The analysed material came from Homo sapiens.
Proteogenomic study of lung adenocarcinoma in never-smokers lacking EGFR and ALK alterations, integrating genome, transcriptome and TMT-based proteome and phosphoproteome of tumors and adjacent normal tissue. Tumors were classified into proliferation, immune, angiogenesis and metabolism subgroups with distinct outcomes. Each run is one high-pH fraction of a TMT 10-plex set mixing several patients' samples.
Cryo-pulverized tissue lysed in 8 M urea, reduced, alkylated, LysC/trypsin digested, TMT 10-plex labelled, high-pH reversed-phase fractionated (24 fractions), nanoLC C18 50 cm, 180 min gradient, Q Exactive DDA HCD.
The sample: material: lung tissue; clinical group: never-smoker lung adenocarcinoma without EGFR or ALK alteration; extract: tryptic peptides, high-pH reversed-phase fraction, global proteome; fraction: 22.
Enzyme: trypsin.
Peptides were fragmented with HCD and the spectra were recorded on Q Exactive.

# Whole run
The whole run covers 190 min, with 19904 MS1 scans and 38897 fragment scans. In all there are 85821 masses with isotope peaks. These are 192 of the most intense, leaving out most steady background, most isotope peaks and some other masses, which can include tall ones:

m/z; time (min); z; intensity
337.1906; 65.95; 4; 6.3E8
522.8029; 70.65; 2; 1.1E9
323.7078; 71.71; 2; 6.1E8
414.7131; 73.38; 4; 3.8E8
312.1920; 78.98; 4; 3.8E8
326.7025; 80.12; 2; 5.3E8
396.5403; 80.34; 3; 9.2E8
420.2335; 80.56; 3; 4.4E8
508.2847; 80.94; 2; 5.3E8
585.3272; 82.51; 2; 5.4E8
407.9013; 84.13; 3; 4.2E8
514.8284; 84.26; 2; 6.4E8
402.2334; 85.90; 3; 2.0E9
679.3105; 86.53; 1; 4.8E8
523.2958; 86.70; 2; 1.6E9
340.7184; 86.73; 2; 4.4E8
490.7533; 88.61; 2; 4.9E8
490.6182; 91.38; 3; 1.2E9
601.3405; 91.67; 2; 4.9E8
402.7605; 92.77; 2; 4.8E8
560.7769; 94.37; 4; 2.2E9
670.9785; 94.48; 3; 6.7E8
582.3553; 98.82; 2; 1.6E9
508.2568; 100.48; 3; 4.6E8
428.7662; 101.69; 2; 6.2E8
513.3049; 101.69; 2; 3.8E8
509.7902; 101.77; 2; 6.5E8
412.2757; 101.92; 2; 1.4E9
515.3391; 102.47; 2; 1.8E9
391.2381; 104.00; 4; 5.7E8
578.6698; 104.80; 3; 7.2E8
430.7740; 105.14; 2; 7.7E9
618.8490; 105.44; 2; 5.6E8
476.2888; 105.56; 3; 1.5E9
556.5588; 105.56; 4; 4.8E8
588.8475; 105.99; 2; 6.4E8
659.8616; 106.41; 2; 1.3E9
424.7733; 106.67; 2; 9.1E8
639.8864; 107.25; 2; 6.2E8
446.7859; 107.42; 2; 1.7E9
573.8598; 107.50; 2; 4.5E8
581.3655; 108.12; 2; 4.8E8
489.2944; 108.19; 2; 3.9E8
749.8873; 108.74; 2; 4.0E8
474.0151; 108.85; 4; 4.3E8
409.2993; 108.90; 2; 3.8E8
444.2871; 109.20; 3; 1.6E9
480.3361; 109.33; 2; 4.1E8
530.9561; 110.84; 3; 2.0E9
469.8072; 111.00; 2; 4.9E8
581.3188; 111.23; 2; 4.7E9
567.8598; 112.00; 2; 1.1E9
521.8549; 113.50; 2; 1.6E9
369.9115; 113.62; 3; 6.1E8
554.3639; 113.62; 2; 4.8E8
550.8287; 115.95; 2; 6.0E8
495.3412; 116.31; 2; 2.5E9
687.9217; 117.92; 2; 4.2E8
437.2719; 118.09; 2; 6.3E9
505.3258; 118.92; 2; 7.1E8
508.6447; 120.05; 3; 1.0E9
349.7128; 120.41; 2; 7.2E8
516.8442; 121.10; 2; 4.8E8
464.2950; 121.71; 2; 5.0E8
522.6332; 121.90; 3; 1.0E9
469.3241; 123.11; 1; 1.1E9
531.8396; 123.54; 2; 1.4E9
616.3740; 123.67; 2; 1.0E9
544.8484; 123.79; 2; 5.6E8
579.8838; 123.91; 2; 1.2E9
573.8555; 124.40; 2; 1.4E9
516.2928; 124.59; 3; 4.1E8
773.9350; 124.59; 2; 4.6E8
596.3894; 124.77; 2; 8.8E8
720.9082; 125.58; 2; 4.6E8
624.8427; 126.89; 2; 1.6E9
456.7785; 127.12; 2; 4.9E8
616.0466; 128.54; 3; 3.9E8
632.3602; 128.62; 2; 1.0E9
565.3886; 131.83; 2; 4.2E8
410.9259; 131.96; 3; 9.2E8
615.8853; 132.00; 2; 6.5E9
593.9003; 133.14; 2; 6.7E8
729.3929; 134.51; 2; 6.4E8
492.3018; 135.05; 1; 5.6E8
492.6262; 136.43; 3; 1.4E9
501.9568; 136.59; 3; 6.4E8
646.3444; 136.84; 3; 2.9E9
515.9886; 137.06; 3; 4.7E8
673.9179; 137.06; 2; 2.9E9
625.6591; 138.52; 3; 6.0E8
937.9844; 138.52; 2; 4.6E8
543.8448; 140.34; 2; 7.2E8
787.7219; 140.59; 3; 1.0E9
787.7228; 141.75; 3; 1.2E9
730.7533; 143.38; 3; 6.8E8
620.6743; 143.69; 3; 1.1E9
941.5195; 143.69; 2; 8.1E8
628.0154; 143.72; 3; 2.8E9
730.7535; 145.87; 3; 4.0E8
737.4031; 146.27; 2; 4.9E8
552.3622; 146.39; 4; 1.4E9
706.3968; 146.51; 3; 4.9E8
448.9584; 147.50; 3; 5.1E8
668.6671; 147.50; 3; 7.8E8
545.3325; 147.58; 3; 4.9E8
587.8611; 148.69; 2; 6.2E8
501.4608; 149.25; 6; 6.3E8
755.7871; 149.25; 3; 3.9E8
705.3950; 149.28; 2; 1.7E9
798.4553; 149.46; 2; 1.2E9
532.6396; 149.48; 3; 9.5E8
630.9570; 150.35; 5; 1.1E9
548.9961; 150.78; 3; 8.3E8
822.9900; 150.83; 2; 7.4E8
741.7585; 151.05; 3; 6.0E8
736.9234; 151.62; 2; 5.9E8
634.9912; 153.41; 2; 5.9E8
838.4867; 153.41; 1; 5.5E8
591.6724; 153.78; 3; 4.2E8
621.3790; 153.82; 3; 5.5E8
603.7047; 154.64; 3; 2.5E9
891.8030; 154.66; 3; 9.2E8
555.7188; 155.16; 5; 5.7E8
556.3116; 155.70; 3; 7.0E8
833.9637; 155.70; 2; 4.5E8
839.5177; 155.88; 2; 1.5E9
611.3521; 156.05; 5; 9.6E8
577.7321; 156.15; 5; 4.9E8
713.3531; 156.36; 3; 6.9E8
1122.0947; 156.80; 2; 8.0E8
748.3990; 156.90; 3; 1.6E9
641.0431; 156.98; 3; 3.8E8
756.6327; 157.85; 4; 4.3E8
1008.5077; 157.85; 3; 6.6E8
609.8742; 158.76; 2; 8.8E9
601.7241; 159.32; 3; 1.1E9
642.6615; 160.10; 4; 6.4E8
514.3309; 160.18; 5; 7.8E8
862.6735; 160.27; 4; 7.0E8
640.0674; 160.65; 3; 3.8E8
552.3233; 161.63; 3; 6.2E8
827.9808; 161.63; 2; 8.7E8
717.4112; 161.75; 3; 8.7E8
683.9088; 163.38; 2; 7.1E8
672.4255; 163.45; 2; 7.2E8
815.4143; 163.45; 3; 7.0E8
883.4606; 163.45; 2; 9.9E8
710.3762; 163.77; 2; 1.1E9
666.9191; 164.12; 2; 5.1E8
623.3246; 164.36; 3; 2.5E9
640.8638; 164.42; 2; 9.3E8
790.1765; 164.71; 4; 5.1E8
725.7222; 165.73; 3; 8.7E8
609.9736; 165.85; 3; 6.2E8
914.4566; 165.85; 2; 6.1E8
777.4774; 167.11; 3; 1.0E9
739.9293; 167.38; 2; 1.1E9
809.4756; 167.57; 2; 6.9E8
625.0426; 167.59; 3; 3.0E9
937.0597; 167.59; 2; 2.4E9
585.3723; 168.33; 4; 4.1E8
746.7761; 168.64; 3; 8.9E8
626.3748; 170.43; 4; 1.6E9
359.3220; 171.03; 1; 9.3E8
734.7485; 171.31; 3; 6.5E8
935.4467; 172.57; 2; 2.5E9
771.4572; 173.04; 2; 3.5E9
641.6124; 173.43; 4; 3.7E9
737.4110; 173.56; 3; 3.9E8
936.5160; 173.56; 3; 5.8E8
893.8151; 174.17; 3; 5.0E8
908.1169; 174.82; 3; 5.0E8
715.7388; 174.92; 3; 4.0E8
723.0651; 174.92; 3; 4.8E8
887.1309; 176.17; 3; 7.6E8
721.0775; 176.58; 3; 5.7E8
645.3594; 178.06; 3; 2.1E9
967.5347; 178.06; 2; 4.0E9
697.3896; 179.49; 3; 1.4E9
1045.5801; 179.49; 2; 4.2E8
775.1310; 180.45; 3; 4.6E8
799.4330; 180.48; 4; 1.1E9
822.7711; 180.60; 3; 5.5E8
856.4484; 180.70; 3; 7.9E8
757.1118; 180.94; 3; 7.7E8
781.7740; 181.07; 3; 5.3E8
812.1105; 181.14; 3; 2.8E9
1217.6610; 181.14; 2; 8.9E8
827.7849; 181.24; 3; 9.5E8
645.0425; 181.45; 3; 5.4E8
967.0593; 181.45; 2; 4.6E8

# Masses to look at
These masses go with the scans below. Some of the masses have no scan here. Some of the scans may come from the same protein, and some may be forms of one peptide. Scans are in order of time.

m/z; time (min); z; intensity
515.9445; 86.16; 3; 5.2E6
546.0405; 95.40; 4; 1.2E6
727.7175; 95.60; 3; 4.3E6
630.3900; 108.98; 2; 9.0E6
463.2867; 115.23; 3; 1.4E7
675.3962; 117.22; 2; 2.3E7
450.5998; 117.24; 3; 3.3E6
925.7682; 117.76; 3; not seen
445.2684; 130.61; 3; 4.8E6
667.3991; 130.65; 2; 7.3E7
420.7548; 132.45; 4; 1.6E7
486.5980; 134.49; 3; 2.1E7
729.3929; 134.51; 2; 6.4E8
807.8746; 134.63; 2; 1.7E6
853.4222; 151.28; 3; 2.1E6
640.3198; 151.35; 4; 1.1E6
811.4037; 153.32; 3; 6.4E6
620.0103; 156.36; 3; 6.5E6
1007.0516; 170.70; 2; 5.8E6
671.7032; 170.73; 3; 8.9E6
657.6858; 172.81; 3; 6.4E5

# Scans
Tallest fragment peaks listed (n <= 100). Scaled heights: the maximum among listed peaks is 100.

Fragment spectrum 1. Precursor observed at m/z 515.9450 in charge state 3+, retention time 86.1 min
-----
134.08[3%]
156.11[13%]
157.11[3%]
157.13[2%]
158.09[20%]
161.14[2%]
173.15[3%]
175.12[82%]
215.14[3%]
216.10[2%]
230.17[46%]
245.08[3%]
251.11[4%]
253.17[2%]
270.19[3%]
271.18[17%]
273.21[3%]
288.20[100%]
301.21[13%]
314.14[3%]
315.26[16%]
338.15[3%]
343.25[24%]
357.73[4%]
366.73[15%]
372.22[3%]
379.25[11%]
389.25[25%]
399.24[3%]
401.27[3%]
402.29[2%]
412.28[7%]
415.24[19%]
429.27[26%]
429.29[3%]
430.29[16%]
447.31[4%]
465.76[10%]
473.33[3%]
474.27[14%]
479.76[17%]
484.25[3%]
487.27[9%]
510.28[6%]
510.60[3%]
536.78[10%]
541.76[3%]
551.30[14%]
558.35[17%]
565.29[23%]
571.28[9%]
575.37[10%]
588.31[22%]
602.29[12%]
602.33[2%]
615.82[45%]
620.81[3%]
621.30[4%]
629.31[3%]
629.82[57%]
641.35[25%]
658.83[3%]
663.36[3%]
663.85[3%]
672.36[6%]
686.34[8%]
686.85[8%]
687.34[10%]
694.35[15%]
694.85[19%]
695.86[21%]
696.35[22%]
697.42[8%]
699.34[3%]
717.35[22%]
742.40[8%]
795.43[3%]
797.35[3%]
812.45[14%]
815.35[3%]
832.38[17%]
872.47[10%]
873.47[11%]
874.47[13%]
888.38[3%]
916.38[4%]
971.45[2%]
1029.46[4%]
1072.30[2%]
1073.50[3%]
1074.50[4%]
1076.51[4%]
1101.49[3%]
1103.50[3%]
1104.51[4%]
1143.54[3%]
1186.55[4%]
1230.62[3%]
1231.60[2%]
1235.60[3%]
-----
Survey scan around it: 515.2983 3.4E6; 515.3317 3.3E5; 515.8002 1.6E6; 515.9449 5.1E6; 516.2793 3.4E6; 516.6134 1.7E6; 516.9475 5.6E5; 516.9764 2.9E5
Marked peaks: y(2) at 288.20, y(1) at 175.12, b(9)^2+ at 629.82, whole tag at 230.17, b(1) at 343.25, b(8)^2+ at 565.29, y(5) at 588.31, y(6) at 717.35, y(1)-NH3 at 158.09, b(5)^2+ at 415.24, b(3) at 558.35, y(7) at 832.38, b(6)^2+ at 479.76, y(2)-NH3 at 271.18, a(1) at 315.26, b(2) at 430.29, b(5)-NH3 at 812.45, y(4) at 474.27, y(10)^2+ at 602.29, b(7)^2+ at 536.78, y(5)-NH3 at 571.28, b(4)-NH3 at 697.42, b(2)-H2O at 412.28, b(9)-NH3^2+ at 621.30, b(4)^2+ at 357.73, y(10)-NH3 at 1186.55, y(6)-H2O at 699.34, int. DE at 245.08, b(9)-H2O^2+ at 620.81, y(2)-H2O at 270.19, y(1)-H2O at 157.11, y(7)-NH3 at 815.35, y(3)-H2O at 399.24, a(2) at 402.29, y(8)-NH3 at 971.45, int. SQ at 216.10
Call: (tmt)-ISQRDENGELR (near certain)

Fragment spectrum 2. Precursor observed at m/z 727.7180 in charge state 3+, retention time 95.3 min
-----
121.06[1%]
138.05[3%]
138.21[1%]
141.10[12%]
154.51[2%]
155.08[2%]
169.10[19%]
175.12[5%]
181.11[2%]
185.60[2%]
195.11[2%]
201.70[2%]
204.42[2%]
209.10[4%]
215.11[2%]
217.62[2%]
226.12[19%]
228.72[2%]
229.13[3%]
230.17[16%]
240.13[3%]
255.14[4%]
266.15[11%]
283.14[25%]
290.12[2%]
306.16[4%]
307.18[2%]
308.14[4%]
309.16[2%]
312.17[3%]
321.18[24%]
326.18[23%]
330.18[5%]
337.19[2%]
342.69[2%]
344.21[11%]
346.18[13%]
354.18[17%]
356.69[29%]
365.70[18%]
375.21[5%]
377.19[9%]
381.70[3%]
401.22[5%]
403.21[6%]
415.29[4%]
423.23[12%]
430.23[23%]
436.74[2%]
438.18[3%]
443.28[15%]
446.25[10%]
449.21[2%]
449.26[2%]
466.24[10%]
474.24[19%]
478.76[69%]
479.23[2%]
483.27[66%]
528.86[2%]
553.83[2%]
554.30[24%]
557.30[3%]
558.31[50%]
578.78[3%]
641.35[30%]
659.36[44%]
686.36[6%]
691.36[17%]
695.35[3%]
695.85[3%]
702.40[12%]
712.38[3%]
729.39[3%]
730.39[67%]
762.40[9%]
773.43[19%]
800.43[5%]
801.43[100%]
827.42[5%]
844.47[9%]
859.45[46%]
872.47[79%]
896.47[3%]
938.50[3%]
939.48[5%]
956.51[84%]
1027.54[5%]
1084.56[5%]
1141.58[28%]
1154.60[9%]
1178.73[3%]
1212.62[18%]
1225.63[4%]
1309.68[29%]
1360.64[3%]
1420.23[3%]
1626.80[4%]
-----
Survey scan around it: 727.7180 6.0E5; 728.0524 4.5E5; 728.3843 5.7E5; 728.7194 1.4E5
Marked peaks: b(7) at 801.43, y(10) at 956.51, b(8) at 872.47, y(10)^2+ at 478.76, b(6) at 730.39, y(5) at 483.27, b(4) at 558.31, y(9) at 859.45, b(5) at 659.36, b(5)-H2O at 641.35, y(15) at 1309.68, y(13) at 1141.58, int. PAGG at 283.14, y(6) at 554.30, y(9)^2+ at 430.23, a(7) at 773.43, int. AP at 169.10, int. PAG at 226.12, int. PPAHA at 474.24, y(14) at 1212.62, int. PAGGA at 354.18, y(7) at 691.36, whole tag at 230.17, b(3) at 443.28, y(7)^2+ at 346.18, int. AP-CO at 141.10, a(6) at 702.40, int. APP at 266.15, b(2) at 344.21, y(5)-NH3 at 466.24, b(12) at 1154.60, a(8) at 844.47, int. PAHA at 377.19, y(8) at 762.40, int. PPAH at 403.21, y(10)-NH3 at 939.48, y(11) at 1027.54, y(12) at 1084.56, y(1) at 175.12, a(3) at 415.29, b(13) at 1225.63, int. AH at 209.10, int. PAH at 306.16, y(8)^2+ at 381.70, b(6)-H2O at 712.38, int. AAP at 240.13, y(3)-NH3 at 312.17, int. APPA at 337.19, int. PGPG at 309.16, int. PP at 195.11, int. PG at 155.08, int. AH-CO at 181.11, y(2)-NH3 at 215.11
Call: (tmt)-GGVDTAAAPAGGAPPAHAPGPGR (near certain)

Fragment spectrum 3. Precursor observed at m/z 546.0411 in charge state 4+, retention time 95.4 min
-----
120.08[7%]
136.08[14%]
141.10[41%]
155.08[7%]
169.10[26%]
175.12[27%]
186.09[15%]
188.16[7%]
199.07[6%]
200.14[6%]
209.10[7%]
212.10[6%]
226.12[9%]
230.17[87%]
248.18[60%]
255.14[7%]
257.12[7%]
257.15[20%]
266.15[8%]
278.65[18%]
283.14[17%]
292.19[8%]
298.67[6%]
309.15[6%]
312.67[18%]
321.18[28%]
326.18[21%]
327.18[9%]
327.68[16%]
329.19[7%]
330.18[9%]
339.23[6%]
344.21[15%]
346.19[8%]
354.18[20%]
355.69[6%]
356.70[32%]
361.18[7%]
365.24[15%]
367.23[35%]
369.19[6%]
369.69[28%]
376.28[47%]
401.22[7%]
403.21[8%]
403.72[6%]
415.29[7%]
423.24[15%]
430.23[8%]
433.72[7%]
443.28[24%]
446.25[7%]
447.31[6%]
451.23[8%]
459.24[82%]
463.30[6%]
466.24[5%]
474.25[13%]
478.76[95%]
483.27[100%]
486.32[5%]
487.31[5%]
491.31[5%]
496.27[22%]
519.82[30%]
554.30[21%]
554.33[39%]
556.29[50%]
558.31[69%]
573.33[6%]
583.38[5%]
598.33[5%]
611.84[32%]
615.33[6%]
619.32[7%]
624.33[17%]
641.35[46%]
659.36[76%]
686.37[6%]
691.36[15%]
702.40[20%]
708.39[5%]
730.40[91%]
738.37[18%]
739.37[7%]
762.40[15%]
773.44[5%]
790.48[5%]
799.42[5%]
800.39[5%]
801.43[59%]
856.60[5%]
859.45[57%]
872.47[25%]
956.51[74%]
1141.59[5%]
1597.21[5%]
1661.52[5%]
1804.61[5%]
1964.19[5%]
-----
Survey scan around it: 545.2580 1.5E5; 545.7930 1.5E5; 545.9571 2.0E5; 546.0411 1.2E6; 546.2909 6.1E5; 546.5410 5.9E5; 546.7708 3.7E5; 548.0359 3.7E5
The same neutral mass as scan 2, in a different charge state and at about the same time. Recurring here: scan 2's y(7), y(7)^2+, y(8), y(9), y(9)^2+, y(10), y(10)^2+ and y(13).
Marked peaks: y(5) at 483.27, y(10)^2+ at 478.76, b(6) at 730.40, whole tag at 230.17, b(5) at 659.36, y(10) at 956.51, b(4) at 558.31, b(7) at 801.43, y(9) at 859.45, b(5)-H2O at 641.35, int. AP-CO at 141.10, y(1) at 175.12, int. AP at 169.10, b(8) at 872.47, b(3) at 443.28, y(6) at 554.30, a(6) at 702.40, int. PAGGA at 354.18, int. PAGG at 283.14, y(7) at 691.36, b(2) at 344.21, y(8) at 762.40, int. AGG at 186.09, int. PPAHA at 474.25, int. PAG at 226.12, y(9)^2+ at 430.23, int. APP at 266.15, int. PPAH at 403.21, y(7)^2+ at 346.19, int. PAGGAP at 451.23, int. PG at 155.08, int. AH at 209.10, a(3) at 415.29, y(3) at 329.19, int. AGGA at 257.12, int. PGPG at 309.15, y(4)-NH3 at 369.19, int. GPG at 212.10, a(7) at 773.44, y(13) at 1141.59, y(5)-NH3 at 466.24
Call: (tmt)-GGVDTAAAPAGGAPPAHAPGPGR (near certain)

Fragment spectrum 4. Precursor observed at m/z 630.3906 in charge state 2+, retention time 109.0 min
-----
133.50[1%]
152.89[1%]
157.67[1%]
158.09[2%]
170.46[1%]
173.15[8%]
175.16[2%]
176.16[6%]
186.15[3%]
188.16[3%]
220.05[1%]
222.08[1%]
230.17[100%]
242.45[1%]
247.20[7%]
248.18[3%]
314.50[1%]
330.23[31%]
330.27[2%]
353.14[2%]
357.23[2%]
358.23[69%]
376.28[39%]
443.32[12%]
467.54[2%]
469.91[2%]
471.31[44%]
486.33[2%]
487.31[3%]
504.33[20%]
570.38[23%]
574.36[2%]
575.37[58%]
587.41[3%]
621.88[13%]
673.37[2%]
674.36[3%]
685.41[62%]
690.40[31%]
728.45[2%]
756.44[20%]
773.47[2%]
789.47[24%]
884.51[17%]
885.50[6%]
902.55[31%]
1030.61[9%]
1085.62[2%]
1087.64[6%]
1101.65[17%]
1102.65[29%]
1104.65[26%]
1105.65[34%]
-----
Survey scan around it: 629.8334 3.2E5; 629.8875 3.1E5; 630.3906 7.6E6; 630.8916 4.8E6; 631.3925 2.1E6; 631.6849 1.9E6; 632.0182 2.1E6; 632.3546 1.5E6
Marked peaks: whole tag at 230.17, b(1) at 358.23, b(4) at 685.41, y(3) at 575.37, b(2) at 471.31, y(1) at 376.28, y(4) at 690.40, y(6) at 902.55, a(1) at 330.23, y(5) at 789.47, b(3) at 570.38, b(5) at 756.44, y(2) at 504.33, b(6) at 884.51, p-NH3^2+ at 621.88, a(2) at 443.32, y(2)-NH3 at 487.31, y(2)-H2O at 486.33, a(5) at 728.45, y(4)-NH3 at 673.37
Call: (tmt)-QLVDAQK(tmt) (near certain)

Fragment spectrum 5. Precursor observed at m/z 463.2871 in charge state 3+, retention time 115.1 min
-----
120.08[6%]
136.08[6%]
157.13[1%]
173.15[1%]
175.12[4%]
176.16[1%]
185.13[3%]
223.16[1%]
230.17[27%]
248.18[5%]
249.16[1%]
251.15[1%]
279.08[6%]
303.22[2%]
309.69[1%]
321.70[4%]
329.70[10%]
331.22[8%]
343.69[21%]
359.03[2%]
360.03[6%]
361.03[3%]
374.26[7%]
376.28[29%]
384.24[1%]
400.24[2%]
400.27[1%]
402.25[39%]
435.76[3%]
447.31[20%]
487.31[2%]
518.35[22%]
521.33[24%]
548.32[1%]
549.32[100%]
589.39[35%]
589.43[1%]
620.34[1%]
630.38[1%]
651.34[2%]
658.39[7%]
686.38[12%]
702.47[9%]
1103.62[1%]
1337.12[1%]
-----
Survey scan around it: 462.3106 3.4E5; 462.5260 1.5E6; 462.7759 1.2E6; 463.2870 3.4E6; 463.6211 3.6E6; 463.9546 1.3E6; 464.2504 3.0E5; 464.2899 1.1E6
Marked peaks: b(3) at 549.32, b(2) at 402.25, y(4) at 589.39, y(1) at 376.28, whole tag at 230.17, a(3) at 521.33, y(3) at 518.35, b(4)^2+ at 343.69, y(2) at 447.31, b(4) at 686.38, y(5) at 702.47, b(1) at 331.22, a(4) at 658.39, a(2) at 374.26, F immonium at 120.08, b(6)^2+ at 435.76, int. LA at 185.13, a(1) at 303.22, b(5)^2+ at 400.24, b(2)-H2O at 384.24, int. LA-CO at 157.13, int. HL-CO at 223.16, int. HL at 251.15
Call: (tmt)-TAFHLAAAK(tmt) (near certain)

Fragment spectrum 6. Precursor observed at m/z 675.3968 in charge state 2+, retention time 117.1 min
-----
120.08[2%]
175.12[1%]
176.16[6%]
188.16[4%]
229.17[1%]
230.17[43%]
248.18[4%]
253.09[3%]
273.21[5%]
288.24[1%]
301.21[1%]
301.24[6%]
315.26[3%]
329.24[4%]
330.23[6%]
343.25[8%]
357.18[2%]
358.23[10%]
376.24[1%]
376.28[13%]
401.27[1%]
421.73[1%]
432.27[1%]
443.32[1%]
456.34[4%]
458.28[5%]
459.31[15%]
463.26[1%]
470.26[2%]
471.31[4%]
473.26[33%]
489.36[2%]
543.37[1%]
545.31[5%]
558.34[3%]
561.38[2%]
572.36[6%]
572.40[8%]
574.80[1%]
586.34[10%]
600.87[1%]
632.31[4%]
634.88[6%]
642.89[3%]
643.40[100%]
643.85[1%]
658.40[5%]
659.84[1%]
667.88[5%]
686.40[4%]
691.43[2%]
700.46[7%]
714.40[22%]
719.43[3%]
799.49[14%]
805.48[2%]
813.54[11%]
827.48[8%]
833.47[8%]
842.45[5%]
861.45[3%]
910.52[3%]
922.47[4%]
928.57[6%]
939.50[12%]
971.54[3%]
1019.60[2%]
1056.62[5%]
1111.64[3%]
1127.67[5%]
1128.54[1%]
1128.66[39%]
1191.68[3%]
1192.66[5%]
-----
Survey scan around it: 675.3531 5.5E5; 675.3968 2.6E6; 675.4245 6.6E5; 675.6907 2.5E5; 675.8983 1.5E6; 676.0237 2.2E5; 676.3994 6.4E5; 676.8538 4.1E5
Marked peaks: p-CH4SO^2+ at 643.40, whole tag at 230.17, b(2) at 473.26, b(4) at 714.40, y(2)-CH4SO at 459.31, a(5) at 799.49, y(1) at 376.28, y(5)-CH4SO at 813.54, b(1) at 358.23, b(3) at 586.34, b(5) at 827.48, y(3)-CH4SO at 572.40, y(4)-CH4SO at 700.46, y(6)-CH4SO at 928.57, a(1) at 330.23, a(4) at 686.40, b(6)-CH4SO at 910.52, a(3) at 558.34
Call: (tmt)-QDIQIM(ox)K(tmt) (near certain)

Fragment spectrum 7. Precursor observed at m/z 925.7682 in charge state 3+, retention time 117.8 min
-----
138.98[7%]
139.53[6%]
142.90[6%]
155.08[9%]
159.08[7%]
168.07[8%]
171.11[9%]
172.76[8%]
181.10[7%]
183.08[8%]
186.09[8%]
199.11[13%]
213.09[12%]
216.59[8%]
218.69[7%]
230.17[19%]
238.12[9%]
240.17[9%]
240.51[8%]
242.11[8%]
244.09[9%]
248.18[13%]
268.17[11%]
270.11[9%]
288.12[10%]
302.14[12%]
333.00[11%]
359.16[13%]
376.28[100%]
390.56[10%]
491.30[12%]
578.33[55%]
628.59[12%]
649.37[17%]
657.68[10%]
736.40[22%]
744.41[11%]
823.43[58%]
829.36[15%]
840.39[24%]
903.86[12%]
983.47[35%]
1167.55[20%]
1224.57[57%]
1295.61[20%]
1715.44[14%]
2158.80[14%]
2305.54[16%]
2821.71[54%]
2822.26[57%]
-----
Marked peaks: y(1) at 376.28, y(6) at 823.43, y(10) at 1224.57, y(3) at 578.33, y(7) at 983.47, y(15)^2+ at 840.39, y(5) at 736.40, y(11) at 1295.61, y(9) at 1167.55, whole tag at 230.17, y(4) at 649.37, b(9) at 829.36, b(4) at 359.16, int. PT at 199.11, y(2) at 491.30, int. TEA at 302.14, int. PGI at 268.17, b(3) at 288.12, b(3)-H2O at 270.11, int. PG at 155.08, int. GI at 171.11, int. GQ at 186.09, int. GPS at 242.11, b(2) at 159.08, int. PT-H2O at 181.10
Call: GTEAGQVGEPGIPTGEAGPSC(cam)SSASDK(tmt) (near certain)

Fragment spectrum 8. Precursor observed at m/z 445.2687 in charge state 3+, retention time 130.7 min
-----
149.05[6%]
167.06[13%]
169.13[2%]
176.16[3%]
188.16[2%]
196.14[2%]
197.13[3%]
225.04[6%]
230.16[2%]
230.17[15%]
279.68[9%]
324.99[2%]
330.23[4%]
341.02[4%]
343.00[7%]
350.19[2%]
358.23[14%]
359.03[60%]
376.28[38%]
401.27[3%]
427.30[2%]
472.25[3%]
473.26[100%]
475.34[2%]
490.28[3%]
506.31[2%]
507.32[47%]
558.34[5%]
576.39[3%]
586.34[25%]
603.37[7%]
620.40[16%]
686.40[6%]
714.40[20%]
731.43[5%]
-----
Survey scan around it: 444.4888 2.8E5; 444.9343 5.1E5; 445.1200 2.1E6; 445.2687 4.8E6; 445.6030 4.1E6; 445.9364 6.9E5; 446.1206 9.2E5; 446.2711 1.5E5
Relative to scan 6, the neutral mass is about 15.99 Da lighter. Shared peaks include scan 6's b(1), b(2), b(3), b(4) and y(1).
Marked peaks: b(2) at 473.26, y(2) at 507.32, y(1) at 376.28, b(3) at 586.34, b(4) at 714.40, y(3) at 620.40, whole tag at 230.17, b(1) at 358.23, a(4) at 686.40, a(3) at 558.34, y(4)-NH3 at 731.43, a(1) at 330.23
Call: (tmt)-QDIQIMK(tmt) (near certain)

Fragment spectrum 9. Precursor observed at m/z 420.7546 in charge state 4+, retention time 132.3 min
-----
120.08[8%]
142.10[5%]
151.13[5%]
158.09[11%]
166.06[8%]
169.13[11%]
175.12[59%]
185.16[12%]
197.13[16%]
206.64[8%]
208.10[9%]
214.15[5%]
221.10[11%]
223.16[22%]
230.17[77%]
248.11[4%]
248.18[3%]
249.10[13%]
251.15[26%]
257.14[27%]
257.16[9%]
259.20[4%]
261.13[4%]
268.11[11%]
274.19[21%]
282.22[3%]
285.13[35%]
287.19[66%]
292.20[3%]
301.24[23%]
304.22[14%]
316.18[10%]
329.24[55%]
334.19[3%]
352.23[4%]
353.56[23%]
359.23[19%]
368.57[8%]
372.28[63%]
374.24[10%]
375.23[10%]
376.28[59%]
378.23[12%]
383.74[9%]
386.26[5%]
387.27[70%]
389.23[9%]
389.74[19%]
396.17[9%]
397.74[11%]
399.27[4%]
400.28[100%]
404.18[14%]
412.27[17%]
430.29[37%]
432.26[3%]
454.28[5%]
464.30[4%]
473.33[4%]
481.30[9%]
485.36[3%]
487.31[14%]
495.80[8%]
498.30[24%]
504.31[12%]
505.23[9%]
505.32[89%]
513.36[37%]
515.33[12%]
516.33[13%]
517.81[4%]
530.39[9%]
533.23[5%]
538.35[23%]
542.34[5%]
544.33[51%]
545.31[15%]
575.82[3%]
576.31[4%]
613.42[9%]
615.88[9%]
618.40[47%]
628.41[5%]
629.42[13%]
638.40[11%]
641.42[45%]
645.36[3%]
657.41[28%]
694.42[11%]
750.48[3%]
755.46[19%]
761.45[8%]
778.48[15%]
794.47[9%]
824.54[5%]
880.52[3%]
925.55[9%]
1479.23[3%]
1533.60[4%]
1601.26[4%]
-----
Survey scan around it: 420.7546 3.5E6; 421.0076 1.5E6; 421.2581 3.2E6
Marked peaks: b(2) at 400.28, y(2) at 505.32, whole tag at 230.17, b(1) at 287.19, a(2) at 372.28, y(1) at 376.28, y(3) at 618.40, b(4) at 641.42, b(3) at 513.36, b(5)^2+ at 389.74, y(4) at 755.46, b(5) at 778.48, y(2)-H2O at 487.31, y(4)^2+ at 378.23, b(6) at 925.55, a(4) at 613.42, b(5)-NH3 at 761.45, F immonium at 120.08, a(1) at 259.20, a(3) at 485.36, a(5) at 750.48, y(7)-NH3^2+ at 575.82
Call: (tmt)-GILQHFHIEK(tmt) (near certain)

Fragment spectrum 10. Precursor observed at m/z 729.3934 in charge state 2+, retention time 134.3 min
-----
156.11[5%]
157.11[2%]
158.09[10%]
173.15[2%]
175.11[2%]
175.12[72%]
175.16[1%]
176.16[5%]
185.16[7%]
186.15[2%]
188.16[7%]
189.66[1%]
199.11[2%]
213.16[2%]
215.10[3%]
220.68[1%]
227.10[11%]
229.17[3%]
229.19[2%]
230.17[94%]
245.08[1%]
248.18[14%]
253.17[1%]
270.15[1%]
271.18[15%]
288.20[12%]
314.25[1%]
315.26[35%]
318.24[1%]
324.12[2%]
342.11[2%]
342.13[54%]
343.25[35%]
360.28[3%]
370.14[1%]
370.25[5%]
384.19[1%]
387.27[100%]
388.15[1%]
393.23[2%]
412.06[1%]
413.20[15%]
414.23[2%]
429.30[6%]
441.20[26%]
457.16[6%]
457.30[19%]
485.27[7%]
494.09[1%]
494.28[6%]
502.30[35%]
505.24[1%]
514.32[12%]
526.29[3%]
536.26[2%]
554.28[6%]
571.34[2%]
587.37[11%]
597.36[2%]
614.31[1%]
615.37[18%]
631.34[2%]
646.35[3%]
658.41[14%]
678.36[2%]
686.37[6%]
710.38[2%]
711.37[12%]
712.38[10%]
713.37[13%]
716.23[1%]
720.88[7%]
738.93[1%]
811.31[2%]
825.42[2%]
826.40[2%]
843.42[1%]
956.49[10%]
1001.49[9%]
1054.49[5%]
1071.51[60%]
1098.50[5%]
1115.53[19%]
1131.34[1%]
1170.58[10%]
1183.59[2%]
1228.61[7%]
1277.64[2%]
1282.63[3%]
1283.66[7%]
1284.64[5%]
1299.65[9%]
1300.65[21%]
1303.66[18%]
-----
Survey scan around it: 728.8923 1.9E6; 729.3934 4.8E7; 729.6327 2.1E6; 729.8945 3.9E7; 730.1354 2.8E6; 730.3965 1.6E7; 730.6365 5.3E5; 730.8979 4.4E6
Marked peaks: y(3) at 387.27, whole tag at 230.17, y(1) at 175.12, b(8) at 1071.51, int. DPE at 342.13, b(1) at 343.25, a(1) at 315.26, y(4) at 502.30, int. PEDV at 441.20, b(2) at 457.30, y(10) at 1115.53, b(4) at 615.37, y(2)-NH3 at 271.18, b(5)-NH3 at 713.37, y(6)-NH3 at 711.37, y(2) at 288.20, b(3) at 514.32, int. PE at 227.10, a(4) at 587.37, y(1)-NH3 at 158.09, b(5)-H2O at 712.38, b(7) at 956.49, b(9) at 1170.58, y(9) at 1001.49, p-NH3^2+ at 720.88, b(10) at 1283.66, int. VI-CO at 185.16, y(4)-NH3 at 485.27, int. DPED at 457.16, a(2) at 429.30, int. PEDVI at 554.28, b(8)-NH3 at 1054.49, y(10)-NH3 at 1098.50, y(3)-NH3 at 370.25, int. DV at 215.10, int. VI at 213.16, y(7)-NH3 at 826.40, y(6)-H2O at 710.38, y(5) at 631.34, b(4)-H2O at 597.36, int. DPE-H2O at 324.12, int. PE-CO at 199.11, y(1)-H2O at 157.11, y(7) at 843.42, int. NGTD at 388.15, y(5)-NH3 at 614.31, int. ED at 245.08
Call: (tmt)-LNGTDPEDVIR (near certain)

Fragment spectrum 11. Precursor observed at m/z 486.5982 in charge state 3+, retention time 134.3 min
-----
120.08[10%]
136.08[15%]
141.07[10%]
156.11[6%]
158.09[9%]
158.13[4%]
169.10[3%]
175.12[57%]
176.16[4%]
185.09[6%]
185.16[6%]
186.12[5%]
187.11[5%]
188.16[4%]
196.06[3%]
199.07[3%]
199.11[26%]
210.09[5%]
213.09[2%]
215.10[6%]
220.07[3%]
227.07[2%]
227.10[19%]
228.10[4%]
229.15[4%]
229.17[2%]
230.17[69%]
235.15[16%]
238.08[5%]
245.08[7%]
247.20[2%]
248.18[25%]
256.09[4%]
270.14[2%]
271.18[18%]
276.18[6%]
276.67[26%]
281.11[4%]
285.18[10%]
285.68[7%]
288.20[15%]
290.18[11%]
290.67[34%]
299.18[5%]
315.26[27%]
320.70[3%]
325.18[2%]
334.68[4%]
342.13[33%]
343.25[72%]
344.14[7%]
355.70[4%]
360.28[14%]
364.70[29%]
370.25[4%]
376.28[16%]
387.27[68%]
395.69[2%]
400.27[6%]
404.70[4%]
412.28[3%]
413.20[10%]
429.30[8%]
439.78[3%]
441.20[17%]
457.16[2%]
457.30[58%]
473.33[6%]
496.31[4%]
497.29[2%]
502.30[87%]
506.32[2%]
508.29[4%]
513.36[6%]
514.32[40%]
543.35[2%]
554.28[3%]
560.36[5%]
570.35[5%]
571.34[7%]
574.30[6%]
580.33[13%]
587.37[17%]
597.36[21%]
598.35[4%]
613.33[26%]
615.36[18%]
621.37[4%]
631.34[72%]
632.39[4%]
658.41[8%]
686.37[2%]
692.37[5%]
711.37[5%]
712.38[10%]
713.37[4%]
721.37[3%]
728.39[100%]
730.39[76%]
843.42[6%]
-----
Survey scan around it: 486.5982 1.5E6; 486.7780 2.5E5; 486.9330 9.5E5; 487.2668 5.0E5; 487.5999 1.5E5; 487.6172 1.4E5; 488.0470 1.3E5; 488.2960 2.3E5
Same neutral mass as scan 10, at another charge and at about the same time. Recurring here: scan 10's b(3), b(4), y(1), y(2), y(3), y(4), y(5) and y(7).
Marked peaks: y(6) at 728.39, y(4) at 502.30, b(5) at 730.39, b(1) at 343.25, y(5) at 631.34, whole tag at 230.17, y(3) at 387.27, b(2) at 457.30, y(1) at 175.12, b(3) at 514.32, int. DPE at 342.13, y(6)^2+ at 364.70, a(1) at 315.26, int. PE-CO at 199.11, y(5)-H2O at 613.33, b(4)-H2O at 597.36, int. PE at 227.10, b(4) at 615.36, y(2)-NH3 at 271.18, a(4) at 587.37, int. PEDV at 441.20, y(2) at 288.20, b(5)-H2O at 712.38, y(1)-NH3 at 158.09, a(2) at 429.30, int. ED at 245.08, int. EDV at 344.14, int. DV at 215.10, int. DP-CO at 185.09, y(7) at 843.42, y(6)-NH3 at 711.37, int. DV-CO at 187.11, b(3)-H2O at 496.31, b(5)-NH3 at 713.37, y(3)-NH3 at 370.25, y(6)-H2O^2+ at 355.70, int. PEDVI at 554.28, int. DPED at 457.16, b(3)-NH3 at 497.29, int. ED-H2O at 227.07, int. DP at 213.09
Call: (tmt)-LNGTDPEDVIR (near certain)

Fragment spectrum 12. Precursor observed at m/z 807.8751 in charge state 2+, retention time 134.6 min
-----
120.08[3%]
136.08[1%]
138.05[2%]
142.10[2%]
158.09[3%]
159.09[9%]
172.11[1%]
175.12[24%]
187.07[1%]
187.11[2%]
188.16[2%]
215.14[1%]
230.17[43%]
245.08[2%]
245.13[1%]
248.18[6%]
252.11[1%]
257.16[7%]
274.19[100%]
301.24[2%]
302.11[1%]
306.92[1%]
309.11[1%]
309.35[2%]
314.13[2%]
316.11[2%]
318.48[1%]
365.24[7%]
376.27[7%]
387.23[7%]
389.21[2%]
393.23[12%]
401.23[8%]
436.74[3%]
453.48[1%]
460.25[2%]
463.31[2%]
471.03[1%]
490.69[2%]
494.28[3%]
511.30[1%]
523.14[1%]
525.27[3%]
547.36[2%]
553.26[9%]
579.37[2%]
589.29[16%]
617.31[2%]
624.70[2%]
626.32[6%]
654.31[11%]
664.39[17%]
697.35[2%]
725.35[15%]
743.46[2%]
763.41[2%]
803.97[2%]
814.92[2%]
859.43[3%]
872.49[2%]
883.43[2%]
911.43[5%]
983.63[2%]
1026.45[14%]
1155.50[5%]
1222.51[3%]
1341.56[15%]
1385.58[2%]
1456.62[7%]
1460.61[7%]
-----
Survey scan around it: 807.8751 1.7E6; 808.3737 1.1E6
Marked peaks: y(2) at 274.19, whole tag at 230.17, y(1) at 175.12, y(5) at 589.29, b(4) at 725.35, b(9) at 1341.56, b(6) at 1026.45, b(1) at 393.23, b(3) at 654.31, b(2) at 553.26, W immonium at 159.09, a(1) at 365.24, y(2)-NH3 at 257.16, a(3) at 626.32, b(7) at 1155.50, b(5) at 911.43, y(1)-NH3 at 158.09, y(10) at 1222.51, a(2) at 525.27, a(5) at 883.43, a(4) at 697.35, int. DE at 245.08, y(4) at 460.25, y(3) at 389.21, int. DEA at 316.11, int. WD at 302.11, Y immonium at 136.08, int. AD at 187.07
Call: (tmt)-YC(cam)TAWDEADVR (near certain)

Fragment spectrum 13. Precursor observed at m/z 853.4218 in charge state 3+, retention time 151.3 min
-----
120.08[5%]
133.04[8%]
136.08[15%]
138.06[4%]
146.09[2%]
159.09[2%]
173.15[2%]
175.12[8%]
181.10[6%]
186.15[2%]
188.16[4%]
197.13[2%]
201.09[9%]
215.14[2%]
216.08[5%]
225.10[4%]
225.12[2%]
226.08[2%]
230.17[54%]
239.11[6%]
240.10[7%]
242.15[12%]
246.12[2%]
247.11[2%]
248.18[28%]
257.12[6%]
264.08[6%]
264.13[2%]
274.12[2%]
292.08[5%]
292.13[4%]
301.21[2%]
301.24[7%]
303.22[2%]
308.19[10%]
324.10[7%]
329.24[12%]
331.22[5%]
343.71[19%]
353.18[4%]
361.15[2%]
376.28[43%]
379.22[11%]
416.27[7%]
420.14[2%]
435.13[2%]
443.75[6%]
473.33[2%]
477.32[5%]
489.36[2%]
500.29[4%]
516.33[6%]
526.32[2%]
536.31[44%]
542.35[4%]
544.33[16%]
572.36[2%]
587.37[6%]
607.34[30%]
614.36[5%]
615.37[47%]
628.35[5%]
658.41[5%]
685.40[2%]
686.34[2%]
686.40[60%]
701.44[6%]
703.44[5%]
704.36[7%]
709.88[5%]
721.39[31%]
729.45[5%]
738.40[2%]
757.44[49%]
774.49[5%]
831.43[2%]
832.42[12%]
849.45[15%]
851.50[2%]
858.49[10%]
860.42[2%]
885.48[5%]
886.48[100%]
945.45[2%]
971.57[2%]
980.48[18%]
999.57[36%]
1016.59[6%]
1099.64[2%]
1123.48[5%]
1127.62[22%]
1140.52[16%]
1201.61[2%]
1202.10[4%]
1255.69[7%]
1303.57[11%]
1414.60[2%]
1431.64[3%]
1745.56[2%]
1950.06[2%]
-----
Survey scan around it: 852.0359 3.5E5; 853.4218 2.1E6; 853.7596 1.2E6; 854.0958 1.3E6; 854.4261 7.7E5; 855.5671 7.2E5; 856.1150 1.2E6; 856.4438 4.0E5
Marked peaks: b(7) at 886.48, b(5) at 686.40, whole tag at 230.17, b(6) at 757.44, b(4) at 615.37, y(2) at 536.31, y(1) at 376.28, b(8) at 999.57, y(4) at 721.39, y(3) at 607.34, b(9) at 1127.62, y(6) at 980.48, b(3) at 544.33, y(7) at 1140.52, y(5) at 849.45, Y immonium at 136.08, y(5)-NH3 at 832.42, b(1) at 329.24, int. LQ at 242.15, y(8) at 1303.57, a(7) at 858.49, int. AE at 201.09, C(cam) immonium at 133.04, b(10) at 1255.69, y(4)-NH3 at 704.36, int. YC(cam) at 324.10, a(1) at 301.24, b(2) at 416.27, a(3) at 516.33, int. QQ at 257.12, a(4) at 587.37, int. C(cam)M-CO at 264.08, a(5) at 658.41, a(6) at 729.45, y(7)-NH3 at 1123.48, int. C(cam)M at 292.08, int. QY at 292.13, y(9) at 1431.64, int. QY-CO at 264.13, int. C(cam)MQ at 420.14, a(9) at 1099.64, a(8) at 971.57, b(3)-H2O at 526.32
Call: (tmt)-VSQAAAELQQYC(cam)MQNAC(cam)K(tmt) (near certain)

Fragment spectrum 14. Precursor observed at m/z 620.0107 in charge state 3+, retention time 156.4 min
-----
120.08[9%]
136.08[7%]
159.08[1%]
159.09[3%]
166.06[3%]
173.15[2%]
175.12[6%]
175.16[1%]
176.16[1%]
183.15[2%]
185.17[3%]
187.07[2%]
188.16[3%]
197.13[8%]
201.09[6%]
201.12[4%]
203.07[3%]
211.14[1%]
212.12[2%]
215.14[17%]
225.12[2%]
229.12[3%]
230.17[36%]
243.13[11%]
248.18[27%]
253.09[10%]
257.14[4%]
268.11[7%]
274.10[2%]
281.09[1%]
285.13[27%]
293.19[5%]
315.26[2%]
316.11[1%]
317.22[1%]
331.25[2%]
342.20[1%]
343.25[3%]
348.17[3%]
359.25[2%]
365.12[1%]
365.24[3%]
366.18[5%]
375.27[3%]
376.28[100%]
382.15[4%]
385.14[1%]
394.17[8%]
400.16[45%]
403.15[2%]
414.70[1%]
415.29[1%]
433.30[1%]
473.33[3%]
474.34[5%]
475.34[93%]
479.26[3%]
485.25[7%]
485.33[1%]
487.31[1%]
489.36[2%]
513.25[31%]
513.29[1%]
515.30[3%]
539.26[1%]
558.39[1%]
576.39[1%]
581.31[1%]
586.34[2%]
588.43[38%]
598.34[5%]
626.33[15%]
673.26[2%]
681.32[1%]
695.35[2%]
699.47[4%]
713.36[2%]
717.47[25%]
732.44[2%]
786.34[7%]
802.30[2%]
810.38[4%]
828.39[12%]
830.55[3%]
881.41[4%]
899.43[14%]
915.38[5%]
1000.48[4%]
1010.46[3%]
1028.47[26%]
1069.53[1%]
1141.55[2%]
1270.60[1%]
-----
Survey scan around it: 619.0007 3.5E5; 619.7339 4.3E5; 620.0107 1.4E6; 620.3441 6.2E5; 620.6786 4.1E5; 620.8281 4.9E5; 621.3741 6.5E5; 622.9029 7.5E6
Marked peaks: y(1) at 376.28, y(2) at 475.34, b(3) at 400.16, y(3) at 588.43, whole tag at 230.17, b(4) at 513.25, b(2) at 285.13, b(9) at 1028.47, y(4) at 717.47, int. EI-CO at 215.14, b(5) at 626.33, b(8) at 899.43, b(7) at 828.39, int. EI at 243.13, int. HD at 253.09, F immonium at 120.08, a(4) at 485.25, int. AE at 201.09, int. HDI at 366.18, a(5) at 598.34, b(3)-H2O at 382.15, a(2) at 257.14, y(4)-H2O at 699.47, int. IS at 201.12, b(7)-H2O at 810.38, y(5) at 830.55, int. HDII at 479.26, b(9)-H2O at 1010.46, int. DI at 229.12, int. SD at 203.07, b(6)-H2O at 695.35, int. SDAE at 403.15, b(10) at 1141.55, int. DA at 187.07, int. SDA at 274.10, y(1)-NH3 at 359.25, b(6) at 713.36, int. EI-H2O at 225.12, b(7)^2+ at 414.70, int. DA-CO at 159.08, int. DII at 342.20, b(11) at 1270.60, int. DAE at 316.11
Call: FHDIISDAEIEIVK(tmt) (near certain)

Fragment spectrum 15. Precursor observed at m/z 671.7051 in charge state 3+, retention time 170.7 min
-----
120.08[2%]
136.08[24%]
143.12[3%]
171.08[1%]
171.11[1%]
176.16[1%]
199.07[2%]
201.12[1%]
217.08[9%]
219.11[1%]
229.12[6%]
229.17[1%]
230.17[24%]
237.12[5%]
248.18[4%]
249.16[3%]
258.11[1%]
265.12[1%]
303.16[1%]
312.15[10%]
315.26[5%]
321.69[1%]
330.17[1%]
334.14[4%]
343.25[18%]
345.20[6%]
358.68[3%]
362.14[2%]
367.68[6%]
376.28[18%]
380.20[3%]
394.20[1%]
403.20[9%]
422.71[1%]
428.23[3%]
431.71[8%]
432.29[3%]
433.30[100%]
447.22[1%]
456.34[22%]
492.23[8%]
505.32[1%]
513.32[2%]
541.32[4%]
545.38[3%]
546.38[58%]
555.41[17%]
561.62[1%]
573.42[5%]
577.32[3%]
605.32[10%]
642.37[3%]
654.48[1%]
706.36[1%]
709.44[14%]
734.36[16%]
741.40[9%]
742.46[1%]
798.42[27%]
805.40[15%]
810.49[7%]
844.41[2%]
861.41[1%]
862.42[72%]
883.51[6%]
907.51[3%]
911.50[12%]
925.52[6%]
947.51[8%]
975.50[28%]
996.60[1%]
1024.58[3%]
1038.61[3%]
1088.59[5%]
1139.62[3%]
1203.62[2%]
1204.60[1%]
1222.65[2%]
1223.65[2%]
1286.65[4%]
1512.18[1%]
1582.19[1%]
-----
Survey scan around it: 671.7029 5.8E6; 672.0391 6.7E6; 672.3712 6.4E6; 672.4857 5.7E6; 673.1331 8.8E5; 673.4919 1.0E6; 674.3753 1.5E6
Marked peaks: y(2) at 433.30, b(6) at 862.42, y(3) at 546.38, b(7) at 975.50, b(6)-CH4SO at 798.42, whole tag at 230.17, Y immonium at 136.08, y(1) at 376.28, b(4) at 734.36, b(5) at 805.40, y(4) at 709.44, b(7)-CH4SO at 911.50, int. LDT-H2O at 312.15, b(3) at 605.32, b(5)-CH4SO at 741.40, int. DT at 217.08, b(2) at 492.23, a(7) at 947.51, y(5) at 810.49, y(6) at 925.52, int. LD at 229.12, b(1) at 345.20, int. TY-CO at 237.12, b(8) at 1088.59, b(10)-H2O at 1286.65, b(3)-CH4SO at 541.32, b(9)-CH4SO at 1139.62, b(2)-CH4SO at 428.23, y(6)-H2O at 907.51, int. GI-CO at 143.12, b(8)-CH4SO at 1024.58, a(3) at 577.32, y(7) at 1038.61, int. DT-H2O at 199.07, b(9) at 1203.62, b(6)-H2O at 844.41, a(4) at 706.36, int. LDT at 330.17, int. GI at 171.11, int. EAG at 258.11, int. LD-CO at 201.12, int. TY at 265.12
Call: (tmt)-DM(ox)LEAGILDTYLGK(tmt) (near certain)

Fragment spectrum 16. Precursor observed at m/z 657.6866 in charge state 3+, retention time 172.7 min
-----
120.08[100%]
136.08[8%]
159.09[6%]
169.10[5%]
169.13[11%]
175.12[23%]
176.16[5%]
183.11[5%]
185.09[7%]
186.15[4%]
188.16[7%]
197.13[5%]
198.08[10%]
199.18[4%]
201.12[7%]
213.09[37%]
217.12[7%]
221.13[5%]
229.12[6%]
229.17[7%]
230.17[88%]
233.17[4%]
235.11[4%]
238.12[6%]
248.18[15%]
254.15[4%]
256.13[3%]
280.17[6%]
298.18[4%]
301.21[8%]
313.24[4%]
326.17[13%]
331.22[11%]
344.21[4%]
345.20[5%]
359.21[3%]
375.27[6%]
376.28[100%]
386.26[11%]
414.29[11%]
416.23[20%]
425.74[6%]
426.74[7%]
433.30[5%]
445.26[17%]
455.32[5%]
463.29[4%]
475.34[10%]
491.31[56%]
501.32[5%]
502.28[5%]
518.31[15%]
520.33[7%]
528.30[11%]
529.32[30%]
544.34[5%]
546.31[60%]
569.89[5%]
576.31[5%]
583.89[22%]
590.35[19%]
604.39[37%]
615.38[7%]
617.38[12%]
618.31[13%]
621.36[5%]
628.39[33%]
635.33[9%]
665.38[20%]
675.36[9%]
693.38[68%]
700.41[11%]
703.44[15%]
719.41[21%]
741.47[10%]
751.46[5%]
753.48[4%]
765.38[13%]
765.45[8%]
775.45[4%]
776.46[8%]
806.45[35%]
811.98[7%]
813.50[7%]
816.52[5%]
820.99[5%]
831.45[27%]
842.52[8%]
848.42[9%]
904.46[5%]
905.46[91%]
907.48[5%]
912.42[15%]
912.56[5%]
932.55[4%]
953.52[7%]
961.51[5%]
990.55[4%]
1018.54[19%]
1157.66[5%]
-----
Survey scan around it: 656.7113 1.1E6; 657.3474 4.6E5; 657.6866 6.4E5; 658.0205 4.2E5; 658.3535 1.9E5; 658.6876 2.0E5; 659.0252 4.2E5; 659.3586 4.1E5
Marked peaks: F immonium at 120.08, y(1) at 376.28, b(6) at 905.46, whole tag at 230.17, b(4) at 693.38, b(3) at 546.31, y(2) at 491.31, int. PD at 213.09, y(3) at 604.39, y(5) at 806.45, y(4) at 719.41, a(4) at 665.38, b(7) at 1018.54, b(2) at 445.26, a(3) at 518.31, int. PDL at 326.17, b(1) at 331.22, b(3)-H2O at 528.30, b(4)-H2O at 675.36, int. PD-CO at 185.09, int. DL-CO at 201.12, y(6) at 953.52, int. DL at 229.12, a(7) at 990.55, int. FS at 235.11
Call: (tmt)-TNTFPDLFSDLDK(tmt) (near certain)

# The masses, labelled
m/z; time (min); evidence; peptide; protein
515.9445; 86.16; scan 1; (tmt)-ISQRDENGELR; PPM1G
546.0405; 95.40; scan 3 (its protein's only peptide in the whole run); (tmt)-GGVDTAAAPAGGAPPAHAPGPGR; LAGE3 (rests on one peptide)
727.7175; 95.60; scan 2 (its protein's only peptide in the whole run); (tmt)-GGVDTAAAPAGGAPPAHAPGPGR; LAGE3 (rests on one peptide)
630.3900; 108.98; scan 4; (tmt)-QLVDAQK(tmt); RAI14
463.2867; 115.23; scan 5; (tmt)-TAFHLAAAK(tmt); RAI14
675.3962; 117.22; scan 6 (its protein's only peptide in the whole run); (tmt)-QDIQIM(ox)K(tmt); SPINK4 (rests on one peptide)
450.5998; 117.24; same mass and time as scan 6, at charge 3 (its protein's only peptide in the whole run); (tmt)-QDIQIM(ox)K(tmt); SPINK4 (rests on one peptide)
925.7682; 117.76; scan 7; GTEAGQVGEPGIPTGEAGPSC(cam)SSASDK(tmt); PPM1G
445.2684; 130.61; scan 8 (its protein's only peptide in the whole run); (tmt)-QDIQIMK(tmt); SPINK4 (rests on one peptide)
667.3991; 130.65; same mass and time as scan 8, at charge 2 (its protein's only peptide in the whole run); (tmt)-QDIQIMK(tmt); SPINK4 (rests on one peptide)
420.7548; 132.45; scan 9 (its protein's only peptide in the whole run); (tmt)-GILQHFHIEK(tmt); CHRDL1 (rests on one peptide)
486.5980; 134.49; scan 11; (tmt)-LNGTDPEDVIR; MYL9 (or a close relative)
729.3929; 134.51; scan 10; (tmt)-LNGTDPEDVIR; MYL9 (or a close relative)
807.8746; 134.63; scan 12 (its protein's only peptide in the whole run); (tmt)-YC(cam)TAWDEADVR; SLC37A1 (rests on one peptide)
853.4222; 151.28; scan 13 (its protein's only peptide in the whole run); (tmt)-VSQAAAELQQYC(cam)MQNAC(cam)K(tmt); GNG10 (rests on one peptide)
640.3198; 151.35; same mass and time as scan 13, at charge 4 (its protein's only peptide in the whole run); (tmt)-VSQAAAELQQYC(cam)MQNAC(cam)K(tmt); GNG10 (rests on one peptide)
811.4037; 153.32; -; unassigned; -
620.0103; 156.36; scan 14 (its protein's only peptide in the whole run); FHDIISDAEIEIVK(tmt); P4HA1 (rests on one peptide)
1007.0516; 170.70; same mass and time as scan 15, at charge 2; (tmt)-DM(ox)LEAGILDTYLGK(tmt); CCT8
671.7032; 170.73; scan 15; (tmt)-DM(ox)LEAGILDTYLGK(tmt); CCT8
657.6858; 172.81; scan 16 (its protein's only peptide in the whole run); (tmt)-TNTFPDLFSDLDK(tmt); ABCA6 (rests on one peptide)

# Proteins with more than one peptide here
- Scans 1 and 7: 2 peptides of Protein phosphatase 1G (PPM1G, O15355). These scans cover residues 221-247 and 460-470 of its 546 residues.
- Scans 4 and 5: 2 peptides of Ankycorbin (RAI14, Q9P0K7). These scans cover residues 55-63 and 718-724 of its 980 residues.